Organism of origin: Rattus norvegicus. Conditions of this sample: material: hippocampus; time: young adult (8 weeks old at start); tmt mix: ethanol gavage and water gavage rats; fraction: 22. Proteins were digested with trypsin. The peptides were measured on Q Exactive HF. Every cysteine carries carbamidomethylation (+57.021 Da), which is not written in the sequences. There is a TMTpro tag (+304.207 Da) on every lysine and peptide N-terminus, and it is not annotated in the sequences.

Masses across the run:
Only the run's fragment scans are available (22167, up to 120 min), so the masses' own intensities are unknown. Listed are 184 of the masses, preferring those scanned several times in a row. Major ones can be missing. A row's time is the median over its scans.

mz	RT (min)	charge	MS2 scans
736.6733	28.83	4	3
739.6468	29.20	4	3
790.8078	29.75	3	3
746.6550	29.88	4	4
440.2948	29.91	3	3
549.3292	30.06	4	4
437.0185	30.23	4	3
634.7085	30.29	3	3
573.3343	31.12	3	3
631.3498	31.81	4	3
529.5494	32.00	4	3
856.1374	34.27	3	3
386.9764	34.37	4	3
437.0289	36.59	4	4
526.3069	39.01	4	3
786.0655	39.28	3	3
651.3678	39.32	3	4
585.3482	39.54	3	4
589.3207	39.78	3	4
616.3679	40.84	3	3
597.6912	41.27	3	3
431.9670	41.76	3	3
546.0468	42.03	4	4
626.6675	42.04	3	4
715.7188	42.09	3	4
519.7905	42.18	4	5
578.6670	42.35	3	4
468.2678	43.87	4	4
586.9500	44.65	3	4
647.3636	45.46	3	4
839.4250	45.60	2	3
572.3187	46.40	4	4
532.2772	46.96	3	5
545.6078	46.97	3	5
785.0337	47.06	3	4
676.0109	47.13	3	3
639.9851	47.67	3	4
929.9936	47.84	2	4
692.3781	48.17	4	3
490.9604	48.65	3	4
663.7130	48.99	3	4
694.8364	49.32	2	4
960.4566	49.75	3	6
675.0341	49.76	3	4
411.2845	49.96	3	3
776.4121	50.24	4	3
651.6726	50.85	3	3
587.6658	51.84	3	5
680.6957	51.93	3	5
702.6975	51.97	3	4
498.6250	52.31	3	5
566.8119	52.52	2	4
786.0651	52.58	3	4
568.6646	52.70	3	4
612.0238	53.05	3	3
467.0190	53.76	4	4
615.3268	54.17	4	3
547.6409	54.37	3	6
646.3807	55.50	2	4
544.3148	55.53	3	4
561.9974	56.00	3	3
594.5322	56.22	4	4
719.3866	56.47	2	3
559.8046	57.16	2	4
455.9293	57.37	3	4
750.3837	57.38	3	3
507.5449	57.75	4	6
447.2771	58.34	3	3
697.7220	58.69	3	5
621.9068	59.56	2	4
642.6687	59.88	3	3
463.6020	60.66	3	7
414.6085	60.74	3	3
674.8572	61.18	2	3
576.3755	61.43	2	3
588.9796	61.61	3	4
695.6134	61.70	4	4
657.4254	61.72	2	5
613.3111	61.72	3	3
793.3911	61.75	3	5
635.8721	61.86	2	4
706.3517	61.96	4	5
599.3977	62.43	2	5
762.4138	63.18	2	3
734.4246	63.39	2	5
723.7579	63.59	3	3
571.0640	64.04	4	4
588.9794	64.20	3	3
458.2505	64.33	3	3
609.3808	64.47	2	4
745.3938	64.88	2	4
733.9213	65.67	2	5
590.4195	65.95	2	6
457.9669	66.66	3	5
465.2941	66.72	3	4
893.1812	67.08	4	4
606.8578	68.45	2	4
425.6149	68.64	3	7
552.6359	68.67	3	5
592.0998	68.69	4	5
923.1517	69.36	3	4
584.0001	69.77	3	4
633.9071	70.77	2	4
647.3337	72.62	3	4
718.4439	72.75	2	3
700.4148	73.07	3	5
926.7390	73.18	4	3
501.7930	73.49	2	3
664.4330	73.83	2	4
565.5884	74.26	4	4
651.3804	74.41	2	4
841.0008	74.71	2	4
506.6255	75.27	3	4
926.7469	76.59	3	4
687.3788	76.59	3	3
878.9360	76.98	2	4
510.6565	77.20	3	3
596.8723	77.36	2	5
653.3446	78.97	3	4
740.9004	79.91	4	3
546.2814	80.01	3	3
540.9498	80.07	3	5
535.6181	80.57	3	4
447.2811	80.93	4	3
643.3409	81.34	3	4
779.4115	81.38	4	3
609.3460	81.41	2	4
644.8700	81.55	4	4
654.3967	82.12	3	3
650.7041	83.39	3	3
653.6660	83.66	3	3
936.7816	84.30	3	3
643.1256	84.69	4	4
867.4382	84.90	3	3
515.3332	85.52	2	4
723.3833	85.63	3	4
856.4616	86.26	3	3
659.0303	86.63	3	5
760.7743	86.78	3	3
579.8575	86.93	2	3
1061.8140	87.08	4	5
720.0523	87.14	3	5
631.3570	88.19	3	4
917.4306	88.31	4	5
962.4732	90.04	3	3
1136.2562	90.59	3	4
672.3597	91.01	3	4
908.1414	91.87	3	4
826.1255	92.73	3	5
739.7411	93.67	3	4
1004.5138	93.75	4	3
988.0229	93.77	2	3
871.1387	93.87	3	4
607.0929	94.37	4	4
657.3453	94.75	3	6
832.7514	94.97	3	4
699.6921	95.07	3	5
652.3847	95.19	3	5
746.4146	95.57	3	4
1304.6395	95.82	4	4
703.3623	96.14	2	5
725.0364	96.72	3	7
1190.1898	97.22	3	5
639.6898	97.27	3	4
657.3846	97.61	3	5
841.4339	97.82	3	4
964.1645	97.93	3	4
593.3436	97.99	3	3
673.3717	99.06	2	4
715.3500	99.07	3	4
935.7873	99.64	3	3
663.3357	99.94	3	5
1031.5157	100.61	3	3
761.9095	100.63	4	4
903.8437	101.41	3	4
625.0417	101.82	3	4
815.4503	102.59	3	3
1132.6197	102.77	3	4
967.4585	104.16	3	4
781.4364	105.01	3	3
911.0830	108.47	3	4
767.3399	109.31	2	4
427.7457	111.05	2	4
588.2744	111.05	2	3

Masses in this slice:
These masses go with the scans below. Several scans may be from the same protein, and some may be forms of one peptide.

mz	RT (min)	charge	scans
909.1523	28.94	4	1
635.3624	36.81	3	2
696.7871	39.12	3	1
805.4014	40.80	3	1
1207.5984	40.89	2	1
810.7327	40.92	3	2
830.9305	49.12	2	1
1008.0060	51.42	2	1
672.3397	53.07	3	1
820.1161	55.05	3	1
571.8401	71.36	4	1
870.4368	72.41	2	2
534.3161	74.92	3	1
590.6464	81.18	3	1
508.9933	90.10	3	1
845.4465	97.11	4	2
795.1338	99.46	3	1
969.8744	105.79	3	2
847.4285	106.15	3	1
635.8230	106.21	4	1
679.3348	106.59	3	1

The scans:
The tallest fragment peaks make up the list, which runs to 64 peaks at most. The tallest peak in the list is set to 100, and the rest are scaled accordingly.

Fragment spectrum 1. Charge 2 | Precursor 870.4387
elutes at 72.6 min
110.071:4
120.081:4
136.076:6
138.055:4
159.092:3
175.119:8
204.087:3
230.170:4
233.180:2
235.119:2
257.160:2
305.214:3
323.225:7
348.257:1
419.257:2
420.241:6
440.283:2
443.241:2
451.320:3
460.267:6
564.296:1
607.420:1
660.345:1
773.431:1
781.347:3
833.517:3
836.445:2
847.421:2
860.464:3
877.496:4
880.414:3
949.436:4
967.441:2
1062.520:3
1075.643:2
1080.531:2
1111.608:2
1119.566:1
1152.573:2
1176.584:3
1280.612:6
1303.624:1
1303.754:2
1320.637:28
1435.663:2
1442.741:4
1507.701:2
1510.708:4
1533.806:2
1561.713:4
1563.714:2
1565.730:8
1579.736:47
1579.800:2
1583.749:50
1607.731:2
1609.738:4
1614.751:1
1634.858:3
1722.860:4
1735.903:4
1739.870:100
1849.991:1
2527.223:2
Top hit: DGSGCVSLAEWVR
Estimated probability: 0.99
Ions assigned: 1739.870 [prec], 1320.637 [y(12)], 175.119 [y(1)], 1280.612 [b(10)], 420.241 [b(1)], 460.267 [y(3)], 949.436 [b(7)-H2O], 159.092 [Imm-W], 781.347 [b(5)], 305.214 [intact tag], 880.414 [b(6)], 860.464 [y(7)], 1176.584 [y(10)], 1062.520 [b(8)-H2O], 967.441 [b(7)], 1080.531 [b(8)], 257.160 [y(2)-NH3], 443.241 [y(3)-NH3], 660.345 [y(5)], 564.296 [b(3)], 773.431 [y(6)], 1119.566 [y(9)]

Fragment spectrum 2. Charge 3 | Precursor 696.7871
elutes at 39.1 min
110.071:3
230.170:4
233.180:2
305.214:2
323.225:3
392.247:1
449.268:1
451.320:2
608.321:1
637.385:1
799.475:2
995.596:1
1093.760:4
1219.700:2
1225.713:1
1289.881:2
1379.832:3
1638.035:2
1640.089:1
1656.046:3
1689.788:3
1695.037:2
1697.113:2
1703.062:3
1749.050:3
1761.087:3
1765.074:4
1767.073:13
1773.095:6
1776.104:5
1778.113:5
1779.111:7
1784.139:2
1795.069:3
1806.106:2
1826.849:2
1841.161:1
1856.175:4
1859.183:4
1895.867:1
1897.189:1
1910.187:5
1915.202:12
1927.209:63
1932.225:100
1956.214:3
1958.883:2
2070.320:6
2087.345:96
Top hit: SGPPRPVPLKK
Estimated probability: 0.90
Ions assigned: 1093.760 [y(4)], 1638.035 [b(10)], 305.214 [intact tag], 451.320 [y(1)], 1289.881 [y(6)], 799.475 [b(5)], 1697.113 [y(10)], 1640.089 [y(9)], 995.596 [b(7)], 392.247 [b(1)], 449.268 [b(2)]

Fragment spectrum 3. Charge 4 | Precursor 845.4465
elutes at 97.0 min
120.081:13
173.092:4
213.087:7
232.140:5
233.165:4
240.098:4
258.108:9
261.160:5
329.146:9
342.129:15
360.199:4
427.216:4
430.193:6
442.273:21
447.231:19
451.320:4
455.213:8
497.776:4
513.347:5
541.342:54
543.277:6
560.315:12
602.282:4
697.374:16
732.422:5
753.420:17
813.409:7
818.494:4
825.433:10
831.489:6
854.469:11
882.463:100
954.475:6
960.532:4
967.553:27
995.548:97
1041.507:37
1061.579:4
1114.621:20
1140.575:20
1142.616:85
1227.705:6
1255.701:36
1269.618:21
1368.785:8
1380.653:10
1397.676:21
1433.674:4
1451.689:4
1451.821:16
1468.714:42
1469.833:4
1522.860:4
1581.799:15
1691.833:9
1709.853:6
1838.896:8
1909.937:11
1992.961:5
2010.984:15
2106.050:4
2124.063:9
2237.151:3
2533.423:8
Top hit: HVPDEIFLLTAEQIAQEVSEQHLSQGR
Estimated probability: 0.99
Ions assigned: 882.463 [b(5)], 995.548 [b(6)], 1142.616 [b(7)], 541.342 [b(2)], 1468.714 [y(13)], 1041.507 [y(9)], 1255.701 [b(8)], 967.553 [a(6)], 1269.618 [y(11)], 442.273 [b(1)], 1397.676 [y(12)], 1140.575 [y(10)], 1114.621 [a(7)], 447.231 [y(4)], 753.420 [b(4)], 1451.821 [b(10)-H2O], 697.374 [y(6)], 342.129 [int(PDE)], 1581.799 [y(14)], 2010.984 [y(18)], 120.081 [Imm-F], 560.315 [y(5)], 1909.937 [y(17)], 854.469 [a(5)], 1380.653 [y(12)-NH3], 825.433 [y(7)], 329.146 [int(AEQ)], 258.108 [int(EQ)], 1691.833 [y(15)-H2O], 2124.063 [y(19)], 1838.896 [y(16)], 455.213 [int(PDEI)], 1368.785 [b(9)], 213.087 [int(PD)], 430.193 [int(TAEQ)], 1709.853 [y(15)], 954.475 [y(8)], 1227.705 [a(8)], 232.140 [y(2)], 1992.961 [y(18)-H2O], 513.347 [a(2)], 261.160 [int(IF)], 360.199 [y(3)], 233.165 [int(IF-CO)], 1451.689 [y(13)-NH3], 173.092 [int(TA)], 602.282 [int(PDEIF)], 1522.860 [b(11)-H2O], 2106.050 [y(19)-H2O], 1469.833 [b(10)], 240.098 [int(EQ-H2O)], 2237.151 [y(20)]

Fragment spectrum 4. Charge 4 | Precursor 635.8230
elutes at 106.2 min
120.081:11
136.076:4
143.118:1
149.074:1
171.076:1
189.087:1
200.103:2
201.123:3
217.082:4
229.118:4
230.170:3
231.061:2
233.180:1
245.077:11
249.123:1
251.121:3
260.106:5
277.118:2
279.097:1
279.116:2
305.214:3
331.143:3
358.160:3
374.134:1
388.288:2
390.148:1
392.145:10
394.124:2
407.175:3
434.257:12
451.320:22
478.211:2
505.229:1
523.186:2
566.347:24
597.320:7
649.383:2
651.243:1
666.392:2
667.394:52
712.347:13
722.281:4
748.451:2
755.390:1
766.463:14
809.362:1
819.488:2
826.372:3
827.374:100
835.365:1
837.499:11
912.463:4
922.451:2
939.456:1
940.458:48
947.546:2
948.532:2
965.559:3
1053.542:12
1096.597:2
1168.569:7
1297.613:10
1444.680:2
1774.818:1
Top hit: EYDDLLDEFMQAVTDK
Estimated probability: 0.99
Ions assigned: 827.374 [b(4)], 667.394 [y(3)], 940.458 [b(5)], 566.347 [y(2)], 451.320 [y(1)], 766.463 [y(4)], 712.347 [b(3)], 1053.542 [b(6)], 434.257 [b(1)], 245.077 [int(DE)], 837.499 [y(5)], 120.081 [Imm-F], 1297.613 [b(8)], 392.145 [int(DEF)], 597.320 [b(2)], 1168.569 [b(7)], 260.106 [int(MQ)], 217.082 [int(TD)], 136.076 [Imm-Y], 912.463 [a(5)], 229.118 [int(DL)], 331.143 [int(MQA)], 305.214 [intact tag], 407.175 [int(FMQ)], 965.559 [y(6)], 358.160 [int(LDE)], 251.121 [int(FM-CO)], 201.123 [int(VT)], 649.383 [y(3)-H2O], 948.532 [y(6)-NH3], 200.103 [int(QA)], 1444.680 [b(9)], 277.118 [int(EF)], 279.116 [int(FM)], 819.488 [y(5)-H2O], 748.451 [y(4)-H2O], 394.124 [int(YDD)], 523.186 [int(DEFM)], 478.211 [int(FMQA)], 922.451 [b(5)-H2O], 947.546 [y(6)-H2O], 231.061 [int(DD)], 1096.597 [y(7)], 505.229 [int(LDEF)], 279.097 [int(YD)], 374.134 [int(DEF-H2O)], 809.362 [b(4)-H2O], 189.087 [int(TD-CO)], 249.123 [int(EF-CO)], 1774.818 [b(12)]

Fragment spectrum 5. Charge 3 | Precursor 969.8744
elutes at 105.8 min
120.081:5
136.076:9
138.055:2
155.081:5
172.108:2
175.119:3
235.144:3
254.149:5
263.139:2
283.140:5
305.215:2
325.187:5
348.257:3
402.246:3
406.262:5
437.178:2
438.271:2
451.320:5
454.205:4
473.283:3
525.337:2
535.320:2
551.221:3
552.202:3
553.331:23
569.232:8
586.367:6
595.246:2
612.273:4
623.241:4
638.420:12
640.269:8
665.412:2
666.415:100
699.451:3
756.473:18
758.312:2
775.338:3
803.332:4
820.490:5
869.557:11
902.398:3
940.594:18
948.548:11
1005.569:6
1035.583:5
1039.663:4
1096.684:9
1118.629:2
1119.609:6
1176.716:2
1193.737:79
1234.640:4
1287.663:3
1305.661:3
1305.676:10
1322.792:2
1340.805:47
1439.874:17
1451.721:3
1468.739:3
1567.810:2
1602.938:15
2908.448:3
Top hit: TFIPGQGNN[Deamidated]AYVFPGVALGIIAGGIR
Estimated probability: 0.95
Ions assigned: 666.415 [b(3)], 1193.737 [y(13)], 1340.805 [y(14)], 553.331 [b(2)], 756.473 [y(8)], 940.594 [y(10)], 1439.874 [y(15)], 1602.938 [y(16)], 638.420 [a(3)], 869.557 [y(9)], 948.548 [b(6)], 1305.676 [b(10)], 1096.684 [y(12)], 136.076 [Imm-Y], 569.232 [int(PGQGNN[Deamidated])], 586.367 [y(6)], 1119.609 [b(8)], 1005.569 [b(7)], 820.490 [b(5)], 120.081 [Imm-F], 406.262 [b(1)], 325.187 [int(PGVA)], 155.081 [int(PG)], 283.140 [int(PGQ)], 254.149 [int(PGV)], 454.205 [int(PGQGN)], 1234.640 [b(9)], 1039.663 [y(11)], 175.119 [y(1)], 1468.739 [b(11)], 1287.663 [b(10)-H2O], 235.144 [int(YV-CO)], 699.451 [y(7)], 1451.721 [b(11)-NH3], 473.283 [y(5)], 402.246 [y(4)], 263.139 [int(YV)], 1567.810 [b(12)], 535.320 [b(2)-H2O], 438.271 [int(PGVAL)], 525.337 [a(2)], 1176.716 [y(13)-NH3], 305.215 [intact tag]

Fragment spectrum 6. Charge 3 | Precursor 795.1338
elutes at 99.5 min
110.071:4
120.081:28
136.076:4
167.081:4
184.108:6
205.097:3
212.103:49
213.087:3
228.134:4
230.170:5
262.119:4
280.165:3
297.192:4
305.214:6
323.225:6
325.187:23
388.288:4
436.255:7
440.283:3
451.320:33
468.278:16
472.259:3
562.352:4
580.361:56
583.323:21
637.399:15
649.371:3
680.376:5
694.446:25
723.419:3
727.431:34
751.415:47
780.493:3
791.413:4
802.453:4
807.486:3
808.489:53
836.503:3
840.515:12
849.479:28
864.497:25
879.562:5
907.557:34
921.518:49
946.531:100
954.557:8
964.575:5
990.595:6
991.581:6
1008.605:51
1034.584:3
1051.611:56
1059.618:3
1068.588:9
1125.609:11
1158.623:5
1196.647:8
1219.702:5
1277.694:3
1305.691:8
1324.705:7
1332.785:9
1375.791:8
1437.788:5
Top hit: YILNVTPNLPNLFEK
Estimated probability: 0.99
Ions assigned: 1051.611 [y(6)], 580.361 [y(2)], 808.489 [b(4)], 1008.605 [b(6)], 212.103 [int(PN)], 727.431 [y(3)], 907.557 [b(5)], 451.320 [y(1)], 120.081 [Imm-F], 694.446 [b(3)], 325.187 [int(PNL)], 468.278 [b(1)], 840.515 [y(4)], 1332.785 [b(9)], 954.557 [y(5)], 1375.791 [y(9)], 184.108 [int(PN-CO)], 990.595 [b(6)-H2O], 305.214 [intact tag], 991.581 [b(6)-NH3], 879.562 [a(5)], 1219.702 [b(8)], 228.134 [int(LN)], 136.076 [Imm-Y], 562.352 [y(2)-H2O], 649.371 [int(PNLPNL)], 1034.584 [y(6)-NH3], 472.259 [int(PNLF)], 440.283 [a(1)], 780.493 [a(4)]
Likely interfering peptide: MFPALGFGAQLPPDWK, 3+, precursor 795.11. Ions: 583.323 [b(2)], 637.399 [y(2)], 680.376 [b(3)], 751.415 [b(4)], 849.479 [y(4)], 864.497 [b(5)], 921.518 [b(6)], 946.531 [y(5)], 1059.618 [y(6)], 1068.588 [b(7)], 1125.609 [b(8)], 1196.647 [b(9)], 1324.705 [b(10)], 1437.788 [b(11)]

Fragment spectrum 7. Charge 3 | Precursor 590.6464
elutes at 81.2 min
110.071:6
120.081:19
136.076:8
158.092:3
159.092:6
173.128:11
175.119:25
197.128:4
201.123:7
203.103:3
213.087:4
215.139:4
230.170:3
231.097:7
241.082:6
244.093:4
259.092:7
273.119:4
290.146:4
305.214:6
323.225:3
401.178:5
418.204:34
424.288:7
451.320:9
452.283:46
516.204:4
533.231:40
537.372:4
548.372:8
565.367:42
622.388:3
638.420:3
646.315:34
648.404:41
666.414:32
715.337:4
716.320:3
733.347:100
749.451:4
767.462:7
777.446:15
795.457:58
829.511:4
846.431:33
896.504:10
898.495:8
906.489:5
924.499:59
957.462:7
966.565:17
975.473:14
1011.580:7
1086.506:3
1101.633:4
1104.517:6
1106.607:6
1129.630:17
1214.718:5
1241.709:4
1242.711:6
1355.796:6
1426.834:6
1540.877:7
Top hit: FLTEELSLDQDR
Estimated probability: 0.99
Ions assigned: 733.347 [y(6)], 924.499 [b(5)], 795.457 [b(4)], 452.283 [b(1)], 565.367 [b(2)], 648.404 [b(3)-H2O], 533.231 [y(4)], 646.315 [y(5)], 418.204 [y(3)], 846.431 [y(7)], 666.414 [b(3)], 175.119 [y(1)], 120.081 [Imm-F], 777.446 [b(4)-H2O], 975.473 [y(8)], 173.128 [int(LS-CO)], 896.504 [a(5)], 767.462 [a(4)], 259.092 [int(EE)], 201.123 [int(LS)], 424.288 [a(1)], 957.462 [y(8)-H2O], 231.097 [int(TE)], 305.214 [intact tag], 1104.517 [y(9)], 1106.607 [b(7)-H2O], 241.082 [int(EE-H2O)], 906.489 [b(5)-H2O], 401.178 [y(3)-NH3], 213.087 [int(TE-H2O)], 516.204 [y(4)-NH3], 290.146 [y(2)], 537.372 [a(2)], 715.337 [y(6)-H2O], 273.119 [y(2)-NH3], 244.093 [int(DQ)], 215.139 [int(LT)], 197.128 [int(LT-H2O)], 158.092 [y(1)-NH3], 716.320 [y(6)-NH3], 1086.506 [y(9)-H2O], 638.420 [a(3)], 203.103 [int(TE-CO)]

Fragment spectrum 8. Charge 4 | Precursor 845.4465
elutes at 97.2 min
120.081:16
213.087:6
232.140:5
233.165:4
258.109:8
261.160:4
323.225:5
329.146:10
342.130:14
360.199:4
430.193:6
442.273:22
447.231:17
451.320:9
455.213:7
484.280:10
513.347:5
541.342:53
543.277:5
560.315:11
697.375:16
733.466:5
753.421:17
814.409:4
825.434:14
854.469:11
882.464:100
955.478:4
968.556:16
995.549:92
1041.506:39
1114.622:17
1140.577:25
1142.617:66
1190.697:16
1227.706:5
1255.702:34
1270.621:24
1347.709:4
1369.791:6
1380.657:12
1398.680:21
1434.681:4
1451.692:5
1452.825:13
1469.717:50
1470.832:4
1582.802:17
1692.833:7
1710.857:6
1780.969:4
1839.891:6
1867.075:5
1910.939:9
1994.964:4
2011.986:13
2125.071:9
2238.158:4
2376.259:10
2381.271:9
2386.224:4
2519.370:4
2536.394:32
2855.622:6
The same precursor as scan 3 and at about the same time. The peaks in common include that scan's y(2), y(3), y(4), y(5), y(6), y(7), y(9) and y(10).
Top hit: HVPDEIFLLTAEQIAQEVSEQHLSQGR
Estimated probability: 0.99
Ions assigned: 882.464 [b(5)], 995.549 [b(6)], 1142.617 [b(7)], 541.342 [b(2)], 1041.506 [y(9)], 1255.702 [b(8)], 1140.577 [y(10)], 442.273 [b(1)], 1114.622 [a(7)], 753.421 [b(4)], 447.231 [y(4)], 697.375 [y(6)], 120.081 [Imm-F], 342.130 [int(PDE)], 825.434 [y(7)], 1380.657 [y(12)-NH3], 560.315 [y(5)], 854.469 [a(5)], 329.146 [int(AEQ)], 258.109 [int(EQ)], 455.213 [int(PDEI)], 1692.833 [y(15)-NH3], 213.087 [int(PD)], 430.193 [int(TAEQ)], 1227.706 [a(8)], 513.347 [a(2)], 1451.692 [y(13)-NH3], 232.140 [y(2)], 261.160 [int(IF)], 955.478 [y(17) 2+], 233.165 [int(IF-CO)], 360.199 [y(3)]

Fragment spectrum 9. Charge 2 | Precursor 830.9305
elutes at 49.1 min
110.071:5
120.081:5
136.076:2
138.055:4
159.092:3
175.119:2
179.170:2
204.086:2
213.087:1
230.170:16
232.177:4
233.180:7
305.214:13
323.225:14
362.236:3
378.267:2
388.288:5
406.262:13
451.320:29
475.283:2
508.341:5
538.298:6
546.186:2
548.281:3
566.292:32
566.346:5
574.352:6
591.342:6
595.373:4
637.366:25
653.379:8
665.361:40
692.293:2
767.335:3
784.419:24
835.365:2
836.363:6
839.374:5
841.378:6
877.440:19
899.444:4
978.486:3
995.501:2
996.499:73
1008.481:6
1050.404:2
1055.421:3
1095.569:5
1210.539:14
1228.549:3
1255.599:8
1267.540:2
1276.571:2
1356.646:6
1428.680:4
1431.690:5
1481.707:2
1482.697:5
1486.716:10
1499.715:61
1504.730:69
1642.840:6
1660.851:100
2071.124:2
Top hit: TCVPDMSDK
Estimated probability: 0.99
Ions assigned: 1660.851 [prec], 996.499 [y(6)], 665.361 [b(3)], 566.292 [b(2)], 451.320 [y(1)], 637.366 [a(3)], 784.419 [y(4)], 877.440 [b(5)], 1210.539 [b(8)], 305.214 [intact tag], 406.262 [b(1)], 653.379 [y(3)], 1255.599 [y(8)], 538.298 [a(2)], 1008.481 [b(6)], 566.346 [y(2)], 1095.569 [y(7)], 899.444 [y(5)], 978.486 [y(6)-H2O], 546.186 [int(PDMSD)], 378.267 [a(1)], 213.087 [int(PD)]

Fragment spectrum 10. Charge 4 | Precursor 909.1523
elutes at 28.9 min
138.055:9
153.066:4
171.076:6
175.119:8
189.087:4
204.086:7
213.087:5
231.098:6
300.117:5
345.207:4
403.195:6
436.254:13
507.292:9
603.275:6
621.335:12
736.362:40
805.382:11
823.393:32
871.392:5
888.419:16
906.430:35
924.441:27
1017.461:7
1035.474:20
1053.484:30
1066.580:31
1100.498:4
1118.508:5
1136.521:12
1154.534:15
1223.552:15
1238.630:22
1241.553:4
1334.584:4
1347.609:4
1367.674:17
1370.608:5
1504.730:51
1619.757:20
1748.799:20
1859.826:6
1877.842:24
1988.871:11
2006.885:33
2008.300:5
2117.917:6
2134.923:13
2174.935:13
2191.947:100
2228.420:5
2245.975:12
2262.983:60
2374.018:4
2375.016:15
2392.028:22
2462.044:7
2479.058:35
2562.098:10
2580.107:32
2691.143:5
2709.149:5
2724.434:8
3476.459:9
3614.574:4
Top hit: MANDSTETSEAGEEEEDHEGDSENKER
Estimated probability: 0.99
Ions assigned: 1504.730 [y(10)], 736.362 [b(4)], 906.430 [b(6)-H2O], 2006.885 [y(14)], 823.393 [b(5)], 1066.580 [y(6)], 1053.484 [b(7)], 924.441 [b(6)], 1877.842 [y(13)], 1238.630 [y(8)], 1035.474 [b(7)-H2O], 1619.757 [y(11)], 1748.799 [y(12)], 1367.674 [y(9)], 1223.552 [b(9)-H2O], 1154.534 [b(8)], 2375.016 [y(18)-H2O], 2174.935 [y(16)-H2O], 436.254 [b(1)], 621.335 [b(3)], 2245.975 [y(17)-H2O], 1136.521 [b(8)-H2O], 805.382 [b(5)-H2O], 1988.871 [y(14)-H2O], 507.292 [b(2)], 175.119 [y(1)], 2462.044 [y(19)-H2O], 231.098 [int(TE)], 1859.826 [y(13)-H2O], 2117.917 [y(15)-H2O], 171.076 [int(ST-H2O)], 213.087 [int(TE-H2O)], 1370.608 [b(10)], 1241.553 [b(9)], 189.087 [int(ST)]

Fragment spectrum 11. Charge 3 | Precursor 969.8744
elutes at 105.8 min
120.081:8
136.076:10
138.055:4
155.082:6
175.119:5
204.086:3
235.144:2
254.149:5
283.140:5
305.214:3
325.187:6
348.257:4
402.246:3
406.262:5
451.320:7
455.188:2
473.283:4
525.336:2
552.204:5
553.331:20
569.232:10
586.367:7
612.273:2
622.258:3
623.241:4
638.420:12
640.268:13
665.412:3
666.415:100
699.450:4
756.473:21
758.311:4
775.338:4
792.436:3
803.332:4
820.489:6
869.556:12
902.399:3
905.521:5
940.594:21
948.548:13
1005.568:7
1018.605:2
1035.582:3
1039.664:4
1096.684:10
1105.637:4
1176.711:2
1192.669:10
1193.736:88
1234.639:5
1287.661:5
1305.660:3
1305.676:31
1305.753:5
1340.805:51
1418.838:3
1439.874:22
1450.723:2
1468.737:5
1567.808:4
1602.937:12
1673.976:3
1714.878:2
Same precursor as scan 5 and at about the same time. Shared peaks include scan 5's y(9), y(10), y(11), y(12), y(13), y(14), y(15) and y(16).
Top hit: TFIPGQGNN[Deamidated]AYVFPGVALGIIAGGIR
Estimated probability: 0.70
Next best: TFIPGQGN[Deamidated]NAYVFPGVALGIIAGGIR, probability 0.25
The site of the modification is ambiguous.
Ions assigned, assuming the first: 666.415 [b(3)], 1193.736 [y(13)], 1340.805 [y(14)], 1305.676 [b(10)], 1439.874 [y(15)], 756.473 [y(8)], 940.594 [y(10)], 553.331 [b(2)], 948.548 [b(6)], 869.556 [y(9)], 1602.937 [y(16)], 638.420 [a(3)], 569.232 [int(PGQGNN[Deamidated])], 136.076 [Imm-Y], 1096.684 [y(12)], 120.081 [Imm-F], 1005.568 [b(7)], 586.367 [y(6)], 155.082 [int(PG)], 820.489 [b(5)], 325.187 [int(PGVA)], 175.119 [y(1)], 254.149 [int(PGV)], 1287.661 [b(10)-H2O], 1468.737 [b(11)], 1234.639 [b(9)], 283.140 [int(PGQ)], 406.262 [b(1)], 1567.808 [b(12)], 473.283 [y(5)], 1039.664 [y(11)], 699.450 [y(7)], 402.246 [y(4)], 305.214 [intact tag], 1673.976 [y(17)], 1176.711 [y(13)-NH3], 1714.878 [b(13)], 1450.723 [b(11)-H2O], 525.336 [a(2)]

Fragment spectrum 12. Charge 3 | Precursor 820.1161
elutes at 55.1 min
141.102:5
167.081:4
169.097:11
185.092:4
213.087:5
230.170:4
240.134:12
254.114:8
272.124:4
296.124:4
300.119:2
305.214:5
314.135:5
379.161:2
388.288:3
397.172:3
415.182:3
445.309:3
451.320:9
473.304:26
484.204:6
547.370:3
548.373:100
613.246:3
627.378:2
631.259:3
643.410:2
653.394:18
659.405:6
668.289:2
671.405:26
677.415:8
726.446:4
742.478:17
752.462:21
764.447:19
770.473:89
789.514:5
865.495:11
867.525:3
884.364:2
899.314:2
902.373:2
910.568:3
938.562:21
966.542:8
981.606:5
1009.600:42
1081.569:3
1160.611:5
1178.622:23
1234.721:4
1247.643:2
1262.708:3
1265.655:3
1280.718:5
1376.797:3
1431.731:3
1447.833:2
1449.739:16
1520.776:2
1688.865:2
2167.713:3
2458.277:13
Top hit: PAPTVPAAPSSPDTTSEPK
Estimated probability: 0.99
Ions assigned: 548.373 [y(2)], 770.473 [b(5)], 1009.600 [b(8)], 473.304 [b(2)], 671.405 [b(4)], 1178.622 [y(8)], 752.462 [b(5)-H2O], 938.562 [b(7)], 764.447 [y(4)], 653.394 [b(4)-H2O], 742.478 [a(5)], 1449.739 [y(11)], 240.134 [int(PAA)], 865.495 [y(5)], 169.097 [int(AP)], 451.320 [y(1)], 254.114 [int(PSS-H2O)], 966.542 [y(6)], 677.415 [y(3)], 659.405 [y(3)-H2O], 484.204 [int(PSSPD)], 213.087 [int(PD)], 1280.718 [b(11)], 981.606 [a(8)], 314.135 [int(PDT)], 1160.611 [y(8)-H2O], 305.214 [intact tag], 141.102 [int(AP-CO)], 185.092 [int(PS)], 272.124 [int(PSS)], 296.124 [int(PDT-H2O)], 167.081 [int(PS-H2O)], 445.309 [a(2)], 1265.655 [y(9)], 910.568 [a(7)], 1081.569 [y(7)], 1262.708 [b(11)-H2O], 631.259 [int(PDTTSE)], 1431.731 [y(11)-H2O], 867.525 [b(6)], 415.182 [int(PDTT)], 1247.643 [y(9)-H2O], 1688.865 [y(14)], 300.119 [int(SPD)], 1520.776 [y(12)], 643.410 [a(4)]

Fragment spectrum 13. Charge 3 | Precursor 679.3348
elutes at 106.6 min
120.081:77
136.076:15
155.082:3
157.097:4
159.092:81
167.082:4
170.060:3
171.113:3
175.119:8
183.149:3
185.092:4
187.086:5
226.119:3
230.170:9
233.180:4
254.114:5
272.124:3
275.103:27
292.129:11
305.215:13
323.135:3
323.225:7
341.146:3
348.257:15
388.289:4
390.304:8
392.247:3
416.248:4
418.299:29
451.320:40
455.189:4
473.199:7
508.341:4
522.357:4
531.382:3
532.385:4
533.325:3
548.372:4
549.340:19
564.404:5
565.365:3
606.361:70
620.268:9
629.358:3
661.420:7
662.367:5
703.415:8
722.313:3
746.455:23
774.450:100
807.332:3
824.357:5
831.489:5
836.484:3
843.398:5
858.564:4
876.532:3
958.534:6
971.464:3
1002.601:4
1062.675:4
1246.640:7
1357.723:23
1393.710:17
Top hit: LMGPAPSSSNFFGFWS
Estimated probability: 0.99
Ions assigned: 774.450 [b(5)], 159.092 [Imm-W], 120.081 [Imm-F], 606.361 [b(3)], 418.299 [b(1)], 746.455 [a(5)], 549.340 [b(2)], 1393.710 [b(11)], 305.215 [intact tag], 292.129 [y(2)], 620.268 [int(PSSSNF)], 390.304 [a(1)], 703.415 [b(4)], 473.199 [int(PSSSN)], 1246.640 [b(10)], 958.534 [b(7)], 254.114 [int(PSS-H2O)], 157.097 [int(PS-CO)], 185.092 [int(PS)], 167.082 [int(PS-H2O)], 226.119 [int(GPA)], 272.124 [int(PSS)], 155.082 [int(GP)]

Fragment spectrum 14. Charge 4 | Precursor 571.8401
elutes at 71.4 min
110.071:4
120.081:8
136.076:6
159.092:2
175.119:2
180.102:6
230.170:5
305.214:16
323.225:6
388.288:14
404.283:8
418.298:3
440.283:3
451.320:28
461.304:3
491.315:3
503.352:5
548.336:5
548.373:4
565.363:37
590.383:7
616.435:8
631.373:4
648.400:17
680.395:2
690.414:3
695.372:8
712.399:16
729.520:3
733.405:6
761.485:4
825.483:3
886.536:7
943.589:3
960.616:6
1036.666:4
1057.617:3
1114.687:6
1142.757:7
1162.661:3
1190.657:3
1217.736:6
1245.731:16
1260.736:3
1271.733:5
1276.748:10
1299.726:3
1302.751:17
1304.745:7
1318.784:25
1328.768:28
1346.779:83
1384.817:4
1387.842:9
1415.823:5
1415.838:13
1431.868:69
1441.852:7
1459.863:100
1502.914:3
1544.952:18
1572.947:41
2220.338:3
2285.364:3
Top hit: VSVTIRPGMTLLM[Oxidation]NK
Estimated probability: 0.99
Ions assigned: 1459.863 [b(11)], 1346.779 [b(10)], 1431.868 [a(11)], 1572.947 [b(12)], 565.363 [y(2)], 1328.768 [b(10)-H2O], 451.320 [y(1)], 1318.784 [a(10)], 1544.952 [a(12)], 648.400 [y(3)-CH4SO], 1245.731 [b(9)], 712.399 [y(3)], 305.214 [intact tag], 404.283 [b(1)], 695.372 [y(3)-NH3], 590.383 [b(3)], 1441.852 [b(11)-H2O], 960.616 [b(6)], 1217.736 [a(9)], 1114.687 [b(8)], 548.336 [y(2)-NH3], 761.485 [y(4)-CH4SO], 943.589 [b(6)-NH3], 491.315 [b(2)], 1260.736 [y(9)-CH4SO], 825.483 [y(4)]

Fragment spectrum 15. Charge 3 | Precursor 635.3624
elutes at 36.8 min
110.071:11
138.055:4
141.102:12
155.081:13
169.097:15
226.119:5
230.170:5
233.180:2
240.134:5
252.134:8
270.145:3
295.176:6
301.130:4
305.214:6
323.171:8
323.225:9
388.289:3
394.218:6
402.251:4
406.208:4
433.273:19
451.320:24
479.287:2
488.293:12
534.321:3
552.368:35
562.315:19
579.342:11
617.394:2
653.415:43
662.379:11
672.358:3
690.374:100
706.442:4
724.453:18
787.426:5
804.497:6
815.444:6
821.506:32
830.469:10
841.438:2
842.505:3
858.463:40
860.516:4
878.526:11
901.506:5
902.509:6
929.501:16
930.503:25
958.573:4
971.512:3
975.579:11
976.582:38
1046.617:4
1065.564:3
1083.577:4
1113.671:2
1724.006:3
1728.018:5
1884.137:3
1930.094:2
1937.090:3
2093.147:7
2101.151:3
Top hit: QEQPAAPGPATTK
Estimated probability: 0.99
Ions assigned: 690.374 [b(3)], 653.415 [y(3)], 858.463 [b(5)], 552.368 [y(2)], 821.506 [y(5)], 451.320 [y(1)], 562.315 [b(2)], 433.273 [b(1)], 724.453 [y(4)], 929.501 [b(6)], 169.097 [int(PA)], 155.081 [int(PG)], 488.293 [y(7) 2+], 141.102 [int(PA-CO)], 878.526 [y(6)], 975.579 [y(7)], 662.379 [a(3)], 830.469 [a(5)], 252.134 [int(PGP)], 323.171 [int(APGP)], 305.214 [intact tag], 787.426 [b(4)], 226.119 [int(QP)], 901.506 [a(6)], 240.134 [int(PAA)], 706.442 [y(4)-H2O], 402.251 [y(5)-H2O 2+], 860.516 [y(6)-H2O], 1046.617 [y(8)], 1083.577 [b(8)], 672.358 [b(3)-H2O], 270.145 [int(PAT)], 1065.564 [b(8)-H2O], 534.321 [a(2)], 841.438 [b(5)-NH3], 479.287 [y(7)-H2O 2+]

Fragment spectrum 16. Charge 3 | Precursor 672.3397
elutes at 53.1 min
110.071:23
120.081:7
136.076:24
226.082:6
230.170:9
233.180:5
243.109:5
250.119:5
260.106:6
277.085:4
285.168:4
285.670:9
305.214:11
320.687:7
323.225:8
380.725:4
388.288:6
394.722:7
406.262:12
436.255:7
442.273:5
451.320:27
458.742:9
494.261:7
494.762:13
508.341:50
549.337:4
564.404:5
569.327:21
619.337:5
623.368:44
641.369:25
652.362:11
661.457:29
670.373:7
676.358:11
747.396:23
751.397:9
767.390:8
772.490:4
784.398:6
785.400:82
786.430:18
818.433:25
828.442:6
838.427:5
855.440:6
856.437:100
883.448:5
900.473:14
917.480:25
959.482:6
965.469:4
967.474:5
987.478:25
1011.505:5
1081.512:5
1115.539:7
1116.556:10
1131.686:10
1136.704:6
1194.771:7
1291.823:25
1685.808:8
Top hit: TYTDAMQNYN[Deamidated]GK
Estimated probability: 0.99
Ions assigned: 856.437 [b(5)], 785.400 [b(4)], 508.341 [y(2)], 623.368 [y(3)], 451.320 [y(1)], 987.478 [b(6)], 136.076 [Imm-Y], 569.327 [b(2)], 786.430 [y(4)], 900.473 [y(5)], 406.262 [b(1)], 652.362 [b(3)-H2O], 305.214 [intact tag], 767.390 [b(4)-H2O], 670.373 [b(3)], 1115.539 [b(7)], 828.442 [a(5)], 260.106 [int(MQ)], 959.482 [a(6)], 838.427 [b(5)-H2O], 883.448 [y(5)-NH3], 1011.505 [y(6)-NH3], 243.109 [int(QN)]

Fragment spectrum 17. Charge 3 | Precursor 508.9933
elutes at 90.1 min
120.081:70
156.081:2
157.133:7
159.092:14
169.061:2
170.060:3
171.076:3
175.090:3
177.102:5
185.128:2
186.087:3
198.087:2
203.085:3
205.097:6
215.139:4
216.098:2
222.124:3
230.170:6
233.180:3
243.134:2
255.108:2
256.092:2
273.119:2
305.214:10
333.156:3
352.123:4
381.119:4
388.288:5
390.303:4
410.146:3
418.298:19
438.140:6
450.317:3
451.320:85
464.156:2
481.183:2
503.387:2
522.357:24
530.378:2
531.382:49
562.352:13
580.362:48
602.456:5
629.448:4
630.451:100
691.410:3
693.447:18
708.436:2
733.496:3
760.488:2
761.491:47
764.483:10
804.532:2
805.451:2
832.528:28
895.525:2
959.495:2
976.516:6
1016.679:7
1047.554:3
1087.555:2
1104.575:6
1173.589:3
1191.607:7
Top hit: LLVMALEK
Estimated probability: 0.99
Ions assigned: 630.451 [b(3)], 451.320 [y(1)], 531.382 [b(2)], 580.362 [y(2)], 761.491 [b(4)], 832.528 [b(5)], 418.298 [b(1)], 693.447 [y(3)], 562.352 [y(2)-H2O], 764.483 [y(4)], 305.214 [intact tag], 157.133 [int(AL-CO)], 602.456 [a(3)], 390.303 [a(1)], 215.139 [int(LE-CO)], 733.496 [a(4)], 175.090 [int(MA-CO)], 203.085 [int(MA)], 243.134 [int(LE)], 185.128 [int(AL)], 503.387 [a(2)], 895.525 [y(5)], 804.532 [a(5)]

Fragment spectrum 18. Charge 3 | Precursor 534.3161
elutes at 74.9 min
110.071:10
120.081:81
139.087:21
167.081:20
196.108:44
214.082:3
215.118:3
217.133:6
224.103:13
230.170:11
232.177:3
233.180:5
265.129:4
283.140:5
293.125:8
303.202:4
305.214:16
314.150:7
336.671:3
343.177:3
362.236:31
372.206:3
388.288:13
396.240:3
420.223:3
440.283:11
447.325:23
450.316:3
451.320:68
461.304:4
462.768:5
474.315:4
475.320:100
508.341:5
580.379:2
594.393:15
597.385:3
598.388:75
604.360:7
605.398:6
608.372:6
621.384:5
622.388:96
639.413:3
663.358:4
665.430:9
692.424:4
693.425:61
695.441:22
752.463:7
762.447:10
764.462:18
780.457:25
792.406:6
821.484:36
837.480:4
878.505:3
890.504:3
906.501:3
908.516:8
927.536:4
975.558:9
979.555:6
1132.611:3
Top hit: GIFASGS[Dehydrated]PFK
Estimated probability: 0.90
Ions assigned: 475.320 [b(2)], 622.388 [b(3)], 120.081 [Imm-F], 598.388 [y(2)], 451.320 [y(1)], 693.425 [b(4)], 821.484 [y(5)], 362.236 [b(1)], 780.457 [b(5)], 447.325 [a(2)], 695.441 [y(3)], 139.087 [int(S[Dehydrated]P-CO)], 167.081 [int(S[Dehydrated]P)], 764.462 [y(4)], 305.214 [intact tag], 594.393 [a(3)], 224.103 [int(GS[Dehydrated]P)], 762.447 [b(5)-H2O], 665.430 [a(4)], 908.516 [y(6)], 752.463 [a(5)], 314.150 [int(S[Dehydrated]PF)], 979.555 [y(7)], 837.480 [b(6)], 878.505 [a(7)], 906.501 [b(7)], 1132.611 [b(9)-H2O], 890.504 [y(6)-H2O], 214.082 [int(SGS[Dehydrated])], 580.379 [y(2)-H2O]

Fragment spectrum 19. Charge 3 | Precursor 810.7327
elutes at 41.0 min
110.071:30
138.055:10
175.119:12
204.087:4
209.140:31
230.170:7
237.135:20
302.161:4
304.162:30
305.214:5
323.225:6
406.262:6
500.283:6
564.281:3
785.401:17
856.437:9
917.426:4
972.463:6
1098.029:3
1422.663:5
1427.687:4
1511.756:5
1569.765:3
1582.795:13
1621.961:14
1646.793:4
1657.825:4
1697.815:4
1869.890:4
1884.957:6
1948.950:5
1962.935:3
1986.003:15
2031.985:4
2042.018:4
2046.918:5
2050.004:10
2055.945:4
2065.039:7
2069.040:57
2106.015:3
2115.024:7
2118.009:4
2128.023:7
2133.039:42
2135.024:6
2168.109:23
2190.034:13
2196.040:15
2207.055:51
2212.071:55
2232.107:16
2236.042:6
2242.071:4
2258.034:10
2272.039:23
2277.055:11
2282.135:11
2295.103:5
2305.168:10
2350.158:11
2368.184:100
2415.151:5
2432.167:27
Compared with scan 16, the neutral mass is about 415.18 Da heavier. Recurring here: that scan's b(1), b(4) and b(5).
Top hit: TYTDAM[Oxidation]QNYNGKDER
Estimated probability: 0.90
Ions assigned: 304.162 [y(2)], 785.401 [b(4)], 175.119 [y(1)], 856.437 [b(5)], 406.262 [b(1)], 305.214 [intact tag]

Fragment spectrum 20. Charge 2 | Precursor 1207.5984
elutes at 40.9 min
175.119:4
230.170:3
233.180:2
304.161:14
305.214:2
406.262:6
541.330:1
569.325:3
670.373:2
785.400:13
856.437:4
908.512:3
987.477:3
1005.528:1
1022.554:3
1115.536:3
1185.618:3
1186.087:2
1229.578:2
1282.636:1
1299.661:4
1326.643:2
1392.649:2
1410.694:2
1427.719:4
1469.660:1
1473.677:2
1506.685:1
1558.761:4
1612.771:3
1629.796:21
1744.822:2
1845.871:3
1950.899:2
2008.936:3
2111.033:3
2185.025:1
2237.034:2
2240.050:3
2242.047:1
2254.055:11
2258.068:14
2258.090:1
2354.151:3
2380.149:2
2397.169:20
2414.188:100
Relative to scan 19, this peptide measures about 15.99 Da lighter. Shared peaks include that scan's b(1), b(4), b(5), y(1) and y(2).
Top hit: TYTDAMQNYNGKDER
Estimated probability: 0.99
Ions assigned: 2414.188 [prec], 1629.796 [y(11)], 304.161 [y(2)], 785.400 [b(4)], 406.262 [b(1)], 856.437 [b(5)], 1299.661 [y(8)], 1427.719 [y(9)], 175.119 [y(1)], 1558.761 [y(10)], 987.477 [b(6)], 1185.618 [y(7)], 2111.033 [b(13)], 1845.871 [y(13)], 908.512 [y(5)], 1022.554 [y(6)], 2008.936 [y(14)], 569.325 [b(2)], 1612.771 [y(11)-NH3], 1115.536 [b(7)], 1229.578 [b(8)], 1744.822 [y(12)], 670.373 [b(3)], 305.214 [intact tag], 1410.694 [y(9)-NH3], 1392.649 [b(9)], 1282.636 [y(8)-NH3], 1005.528 [y(6)-NH3], 1506.685 [b(10)], 541.330 [a(2)]

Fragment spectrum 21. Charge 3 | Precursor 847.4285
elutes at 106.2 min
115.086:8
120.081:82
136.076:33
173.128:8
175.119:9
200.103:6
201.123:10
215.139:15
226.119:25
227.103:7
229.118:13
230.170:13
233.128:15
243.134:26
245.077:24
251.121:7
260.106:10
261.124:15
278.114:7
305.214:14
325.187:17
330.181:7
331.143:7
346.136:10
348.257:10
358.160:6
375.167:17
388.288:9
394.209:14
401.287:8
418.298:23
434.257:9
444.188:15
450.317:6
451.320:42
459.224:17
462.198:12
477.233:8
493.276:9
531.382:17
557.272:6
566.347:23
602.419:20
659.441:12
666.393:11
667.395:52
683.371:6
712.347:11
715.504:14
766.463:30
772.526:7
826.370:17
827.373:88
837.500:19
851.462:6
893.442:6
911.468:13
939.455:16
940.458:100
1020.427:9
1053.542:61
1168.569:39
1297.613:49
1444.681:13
The same neutral mass as scan 4, in a different charge state and at about the same time. Recurring here: that scan's b(7), b(8), b(9), y(1), y(2), y(3), y(4) and y(5).
Top hit: EYDDLLDEFMQAVTDK
Estimated probability: 0.99
Ions assigned: 940.458 [b(5)], 827.373 [b(4)], 120.081 [Imm-F], 1053.542 [b(6)], 667.395 [y(3)], 1297.613 [b(8)], 451.320 [y(1)], 1168.569 [b(7)], 136.076 [Imm-Y], 766.463 [y(4)], 245.077 [int(DE)], 566.347 [y(2)], 837.500 [y(5)], 305.214 [intact tag], 229.118 [int(DL)], 1444.681 [b(9)], 712.347 [b(3)], 260.106 [int(MQ)], 201.123 [int(VT)], 434.257 [b(1)], 173.128 [int(VT-CO)], 331.143 [int(MQA)], 358.160 [int(LDE)], 200.103 [int(QA)]

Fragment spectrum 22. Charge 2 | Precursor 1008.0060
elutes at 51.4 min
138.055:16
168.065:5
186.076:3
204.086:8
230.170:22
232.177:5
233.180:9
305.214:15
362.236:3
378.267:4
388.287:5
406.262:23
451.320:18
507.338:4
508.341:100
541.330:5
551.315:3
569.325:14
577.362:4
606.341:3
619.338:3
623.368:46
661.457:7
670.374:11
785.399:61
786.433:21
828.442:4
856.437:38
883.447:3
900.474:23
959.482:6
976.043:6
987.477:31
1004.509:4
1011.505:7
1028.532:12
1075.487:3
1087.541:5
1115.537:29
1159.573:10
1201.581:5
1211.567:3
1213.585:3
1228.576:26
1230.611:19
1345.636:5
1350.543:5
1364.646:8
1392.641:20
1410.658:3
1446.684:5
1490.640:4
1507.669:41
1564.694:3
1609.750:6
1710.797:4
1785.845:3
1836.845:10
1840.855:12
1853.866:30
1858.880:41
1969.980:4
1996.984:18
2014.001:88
Same neutral mass as scan 16, in a different charge state, but 2 min earlier. The peaks in common include that scan's b(5), b(6), b(7), y(1), y(2), y(3), y(4) and y(5).
Top hit: TYTDAMQNYN[Deamidated]GK
Estimated probability: 0.99
Ions assigned: 508.341 [y(2)], 785.399 [b(4)], 623.368 [y(3)], 1507.669 [b(10)], 856.437 [b(5)], 987.477 [b(6)], 1115.537 [b(7)], 406.262 [b(1)], 900.474 [y(5)], 786.433 [y(4)], 1392.641 [b(9)], 1230.611 [y(8)], 451.320 [y(1)], 305.214 [intact tag], 569.325 [b(2)], 1028.532 [y(6)], 670.374 [b(3)], 1159.573 [y(7)], 1364.646 [a(9)], 1011.505 [y(6)-NH3], 959.482 [a(6)], 1609.750 [y(11)], 1446.684 [y(10)], 1345.636 [y(9)], 1087.541 [a(7)], 541.330 [a(2)], 1490.640 [b(10)-NH3], 378.267 [a(1)], 828.442 [a(5)], 551.315 [b(2)-H2O], 1211.567 [b(8)-H2O], 1564.694 [b(11)], 883.447 [y(5)-NH3], 606.341 [y(3)-NH3], 1213.585 [y(8)-NH3]

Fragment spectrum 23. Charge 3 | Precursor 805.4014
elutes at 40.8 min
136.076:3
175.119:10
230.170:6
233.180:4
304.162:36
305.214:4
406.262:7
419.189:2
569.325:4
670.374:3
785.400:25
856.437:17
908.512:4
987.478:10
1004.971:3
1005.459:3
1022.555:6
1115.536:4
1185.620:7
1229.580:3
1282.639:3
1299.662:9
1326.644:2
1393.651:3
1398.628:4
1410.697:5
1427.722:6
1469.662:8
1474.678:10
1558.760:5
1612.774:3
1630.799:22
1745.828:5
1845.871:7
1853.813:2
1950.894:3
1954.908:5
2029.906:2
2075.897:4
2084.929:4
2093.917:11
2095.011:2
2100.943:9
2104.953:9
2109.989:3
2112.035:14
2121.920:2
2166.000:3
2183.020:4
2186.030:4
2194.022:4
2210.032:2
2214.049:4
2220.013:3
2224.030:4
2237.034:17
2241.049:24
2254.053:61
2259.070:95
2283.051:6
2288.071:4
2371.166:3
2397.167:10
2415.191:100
The same neutral mass as scan 20, in a different charge state and at about the same time. The peaks in common include that scan's y(2), y(5), y(6), y(7), y(8), y(9), y(10) and y(13).
Top hit: TYTDAMQNYNGKDER
Estimated probability: 0.99
Ions assigned: 304.162 [y(2)], 785.400 [b(4)], 856.437 [b(5)], 175.119 [y(1)], 987.478 [b(6)], 1299.662 [y(8)], 406.262 [b(1)], 1185.620 [y(7)], 1845.871 [y(13)], 1022.555 [y(6)], 1427.722 [y(9)], 1558.760 [y(10)], 1410.697 [y(9)-NH3], 569.325 [b(2)], 1115.536 [b(7)], 908.512 [y(5)], 305.214 [intact tag], 670.374 [b(3)], 1229.580 [b(8)], 1004.971 [y(14) 2+], 136.076 [Imm-Y], 1612.774 [y(11)-NH3], 1282.639 [y(8)-NH3], 419.189 [y(3)]

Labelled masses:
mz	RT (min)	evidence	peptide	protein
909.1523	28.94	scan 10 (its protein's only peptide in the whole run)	MANDSTETSEAGEEEEDHEGDSENKER	Vat1l (rests on one peptide)
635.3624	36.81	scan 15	QEQPAAPGPATTK	Cend1
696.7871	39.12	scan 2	SGPPRPVPLKK	Me3
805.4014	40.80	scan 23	TYTDAMQNYNGKDER	Tspan7
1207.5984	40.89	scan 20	TYTDAMQNYNGKDER	Tspan7
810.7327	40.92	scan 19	TYTDAM[Oxidation]QNYNGKDER	Tspan7
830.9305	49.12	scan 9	TCVPDMSDK	Dgka
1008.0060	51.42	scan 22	TYTDAMQNYN[Deamidated]GK	Tspan7
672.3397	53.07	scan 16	TYTDAMQNYN[Deamidated]GK	Tspan7
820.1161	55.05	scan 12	PAPTVPAAPSSPDTTSEPK	Cend1
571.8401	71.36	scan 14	VSVTIRPGMTLLM[Oxidation]NK	Ddt
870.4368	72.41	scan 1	DGSGCVSLAEWVR	Dgka
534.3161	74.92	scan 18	GIFASGS[Dehydrated]PFK	Me3
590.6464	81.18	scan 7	FLTEELSLDQDR	Ddt
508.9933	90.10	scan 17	LLVMALEK	Me3
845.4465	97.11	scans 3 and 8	HVPDEIFLLTAEQIAQEVSEQHLSQGR	Me3
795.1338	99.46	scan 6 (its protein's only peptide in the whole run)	YILNVTPNLPNLFEK	Dusp9 (rests on one peptide)
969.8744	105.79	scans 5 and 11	TFIPGQGNN[Deamidated]AYVFPGVALGIIAGGIR	Me3
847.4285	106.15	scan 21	EYDDLLDEFMQAVTDK	Me3
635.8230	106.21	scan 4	EYDDLLDEFMQAVTDK	Me3
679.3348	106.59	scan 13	LMGPAPSSSNFFGFWS	Dgka

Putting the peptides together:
- Scans 1, 9 and 13: 3 peptides of Diacylglycerol kinase alpha (Dgka, P51556). These scans cover residues 168-180, 636-644 and 712-727 of its 727 residues.
- Scans 2, 3, 4, 5, 8, 11, 17, 18 and 21: 6 peptides of Malic enzyme (Me3, A0A0G2K4C6). These scans cover residues 38-48, 309-324, 401-408, 517-526 and 535-587 of its 658 residues.
- Scans 7 and 14: 2 peptides of D-dopachrome decarboxylase (Ddt, P80254). These scans cover residues 38-52 and 84-95 of its 118 residues.
- Scans 12 and 15: 2 peptides of Cell cycle exit and neuronal differentiation protein 1 (Cend1, Q5FVI4). These scans cover residues 49-61 and 80-98 of its 149 residues.
- Scans 16, 19, 20, 22 and 23: 2 peptides of Tetraspanin (Tspan7, A0A9K3Y7X8). These scans cover residues 123-137 of its 249 residues.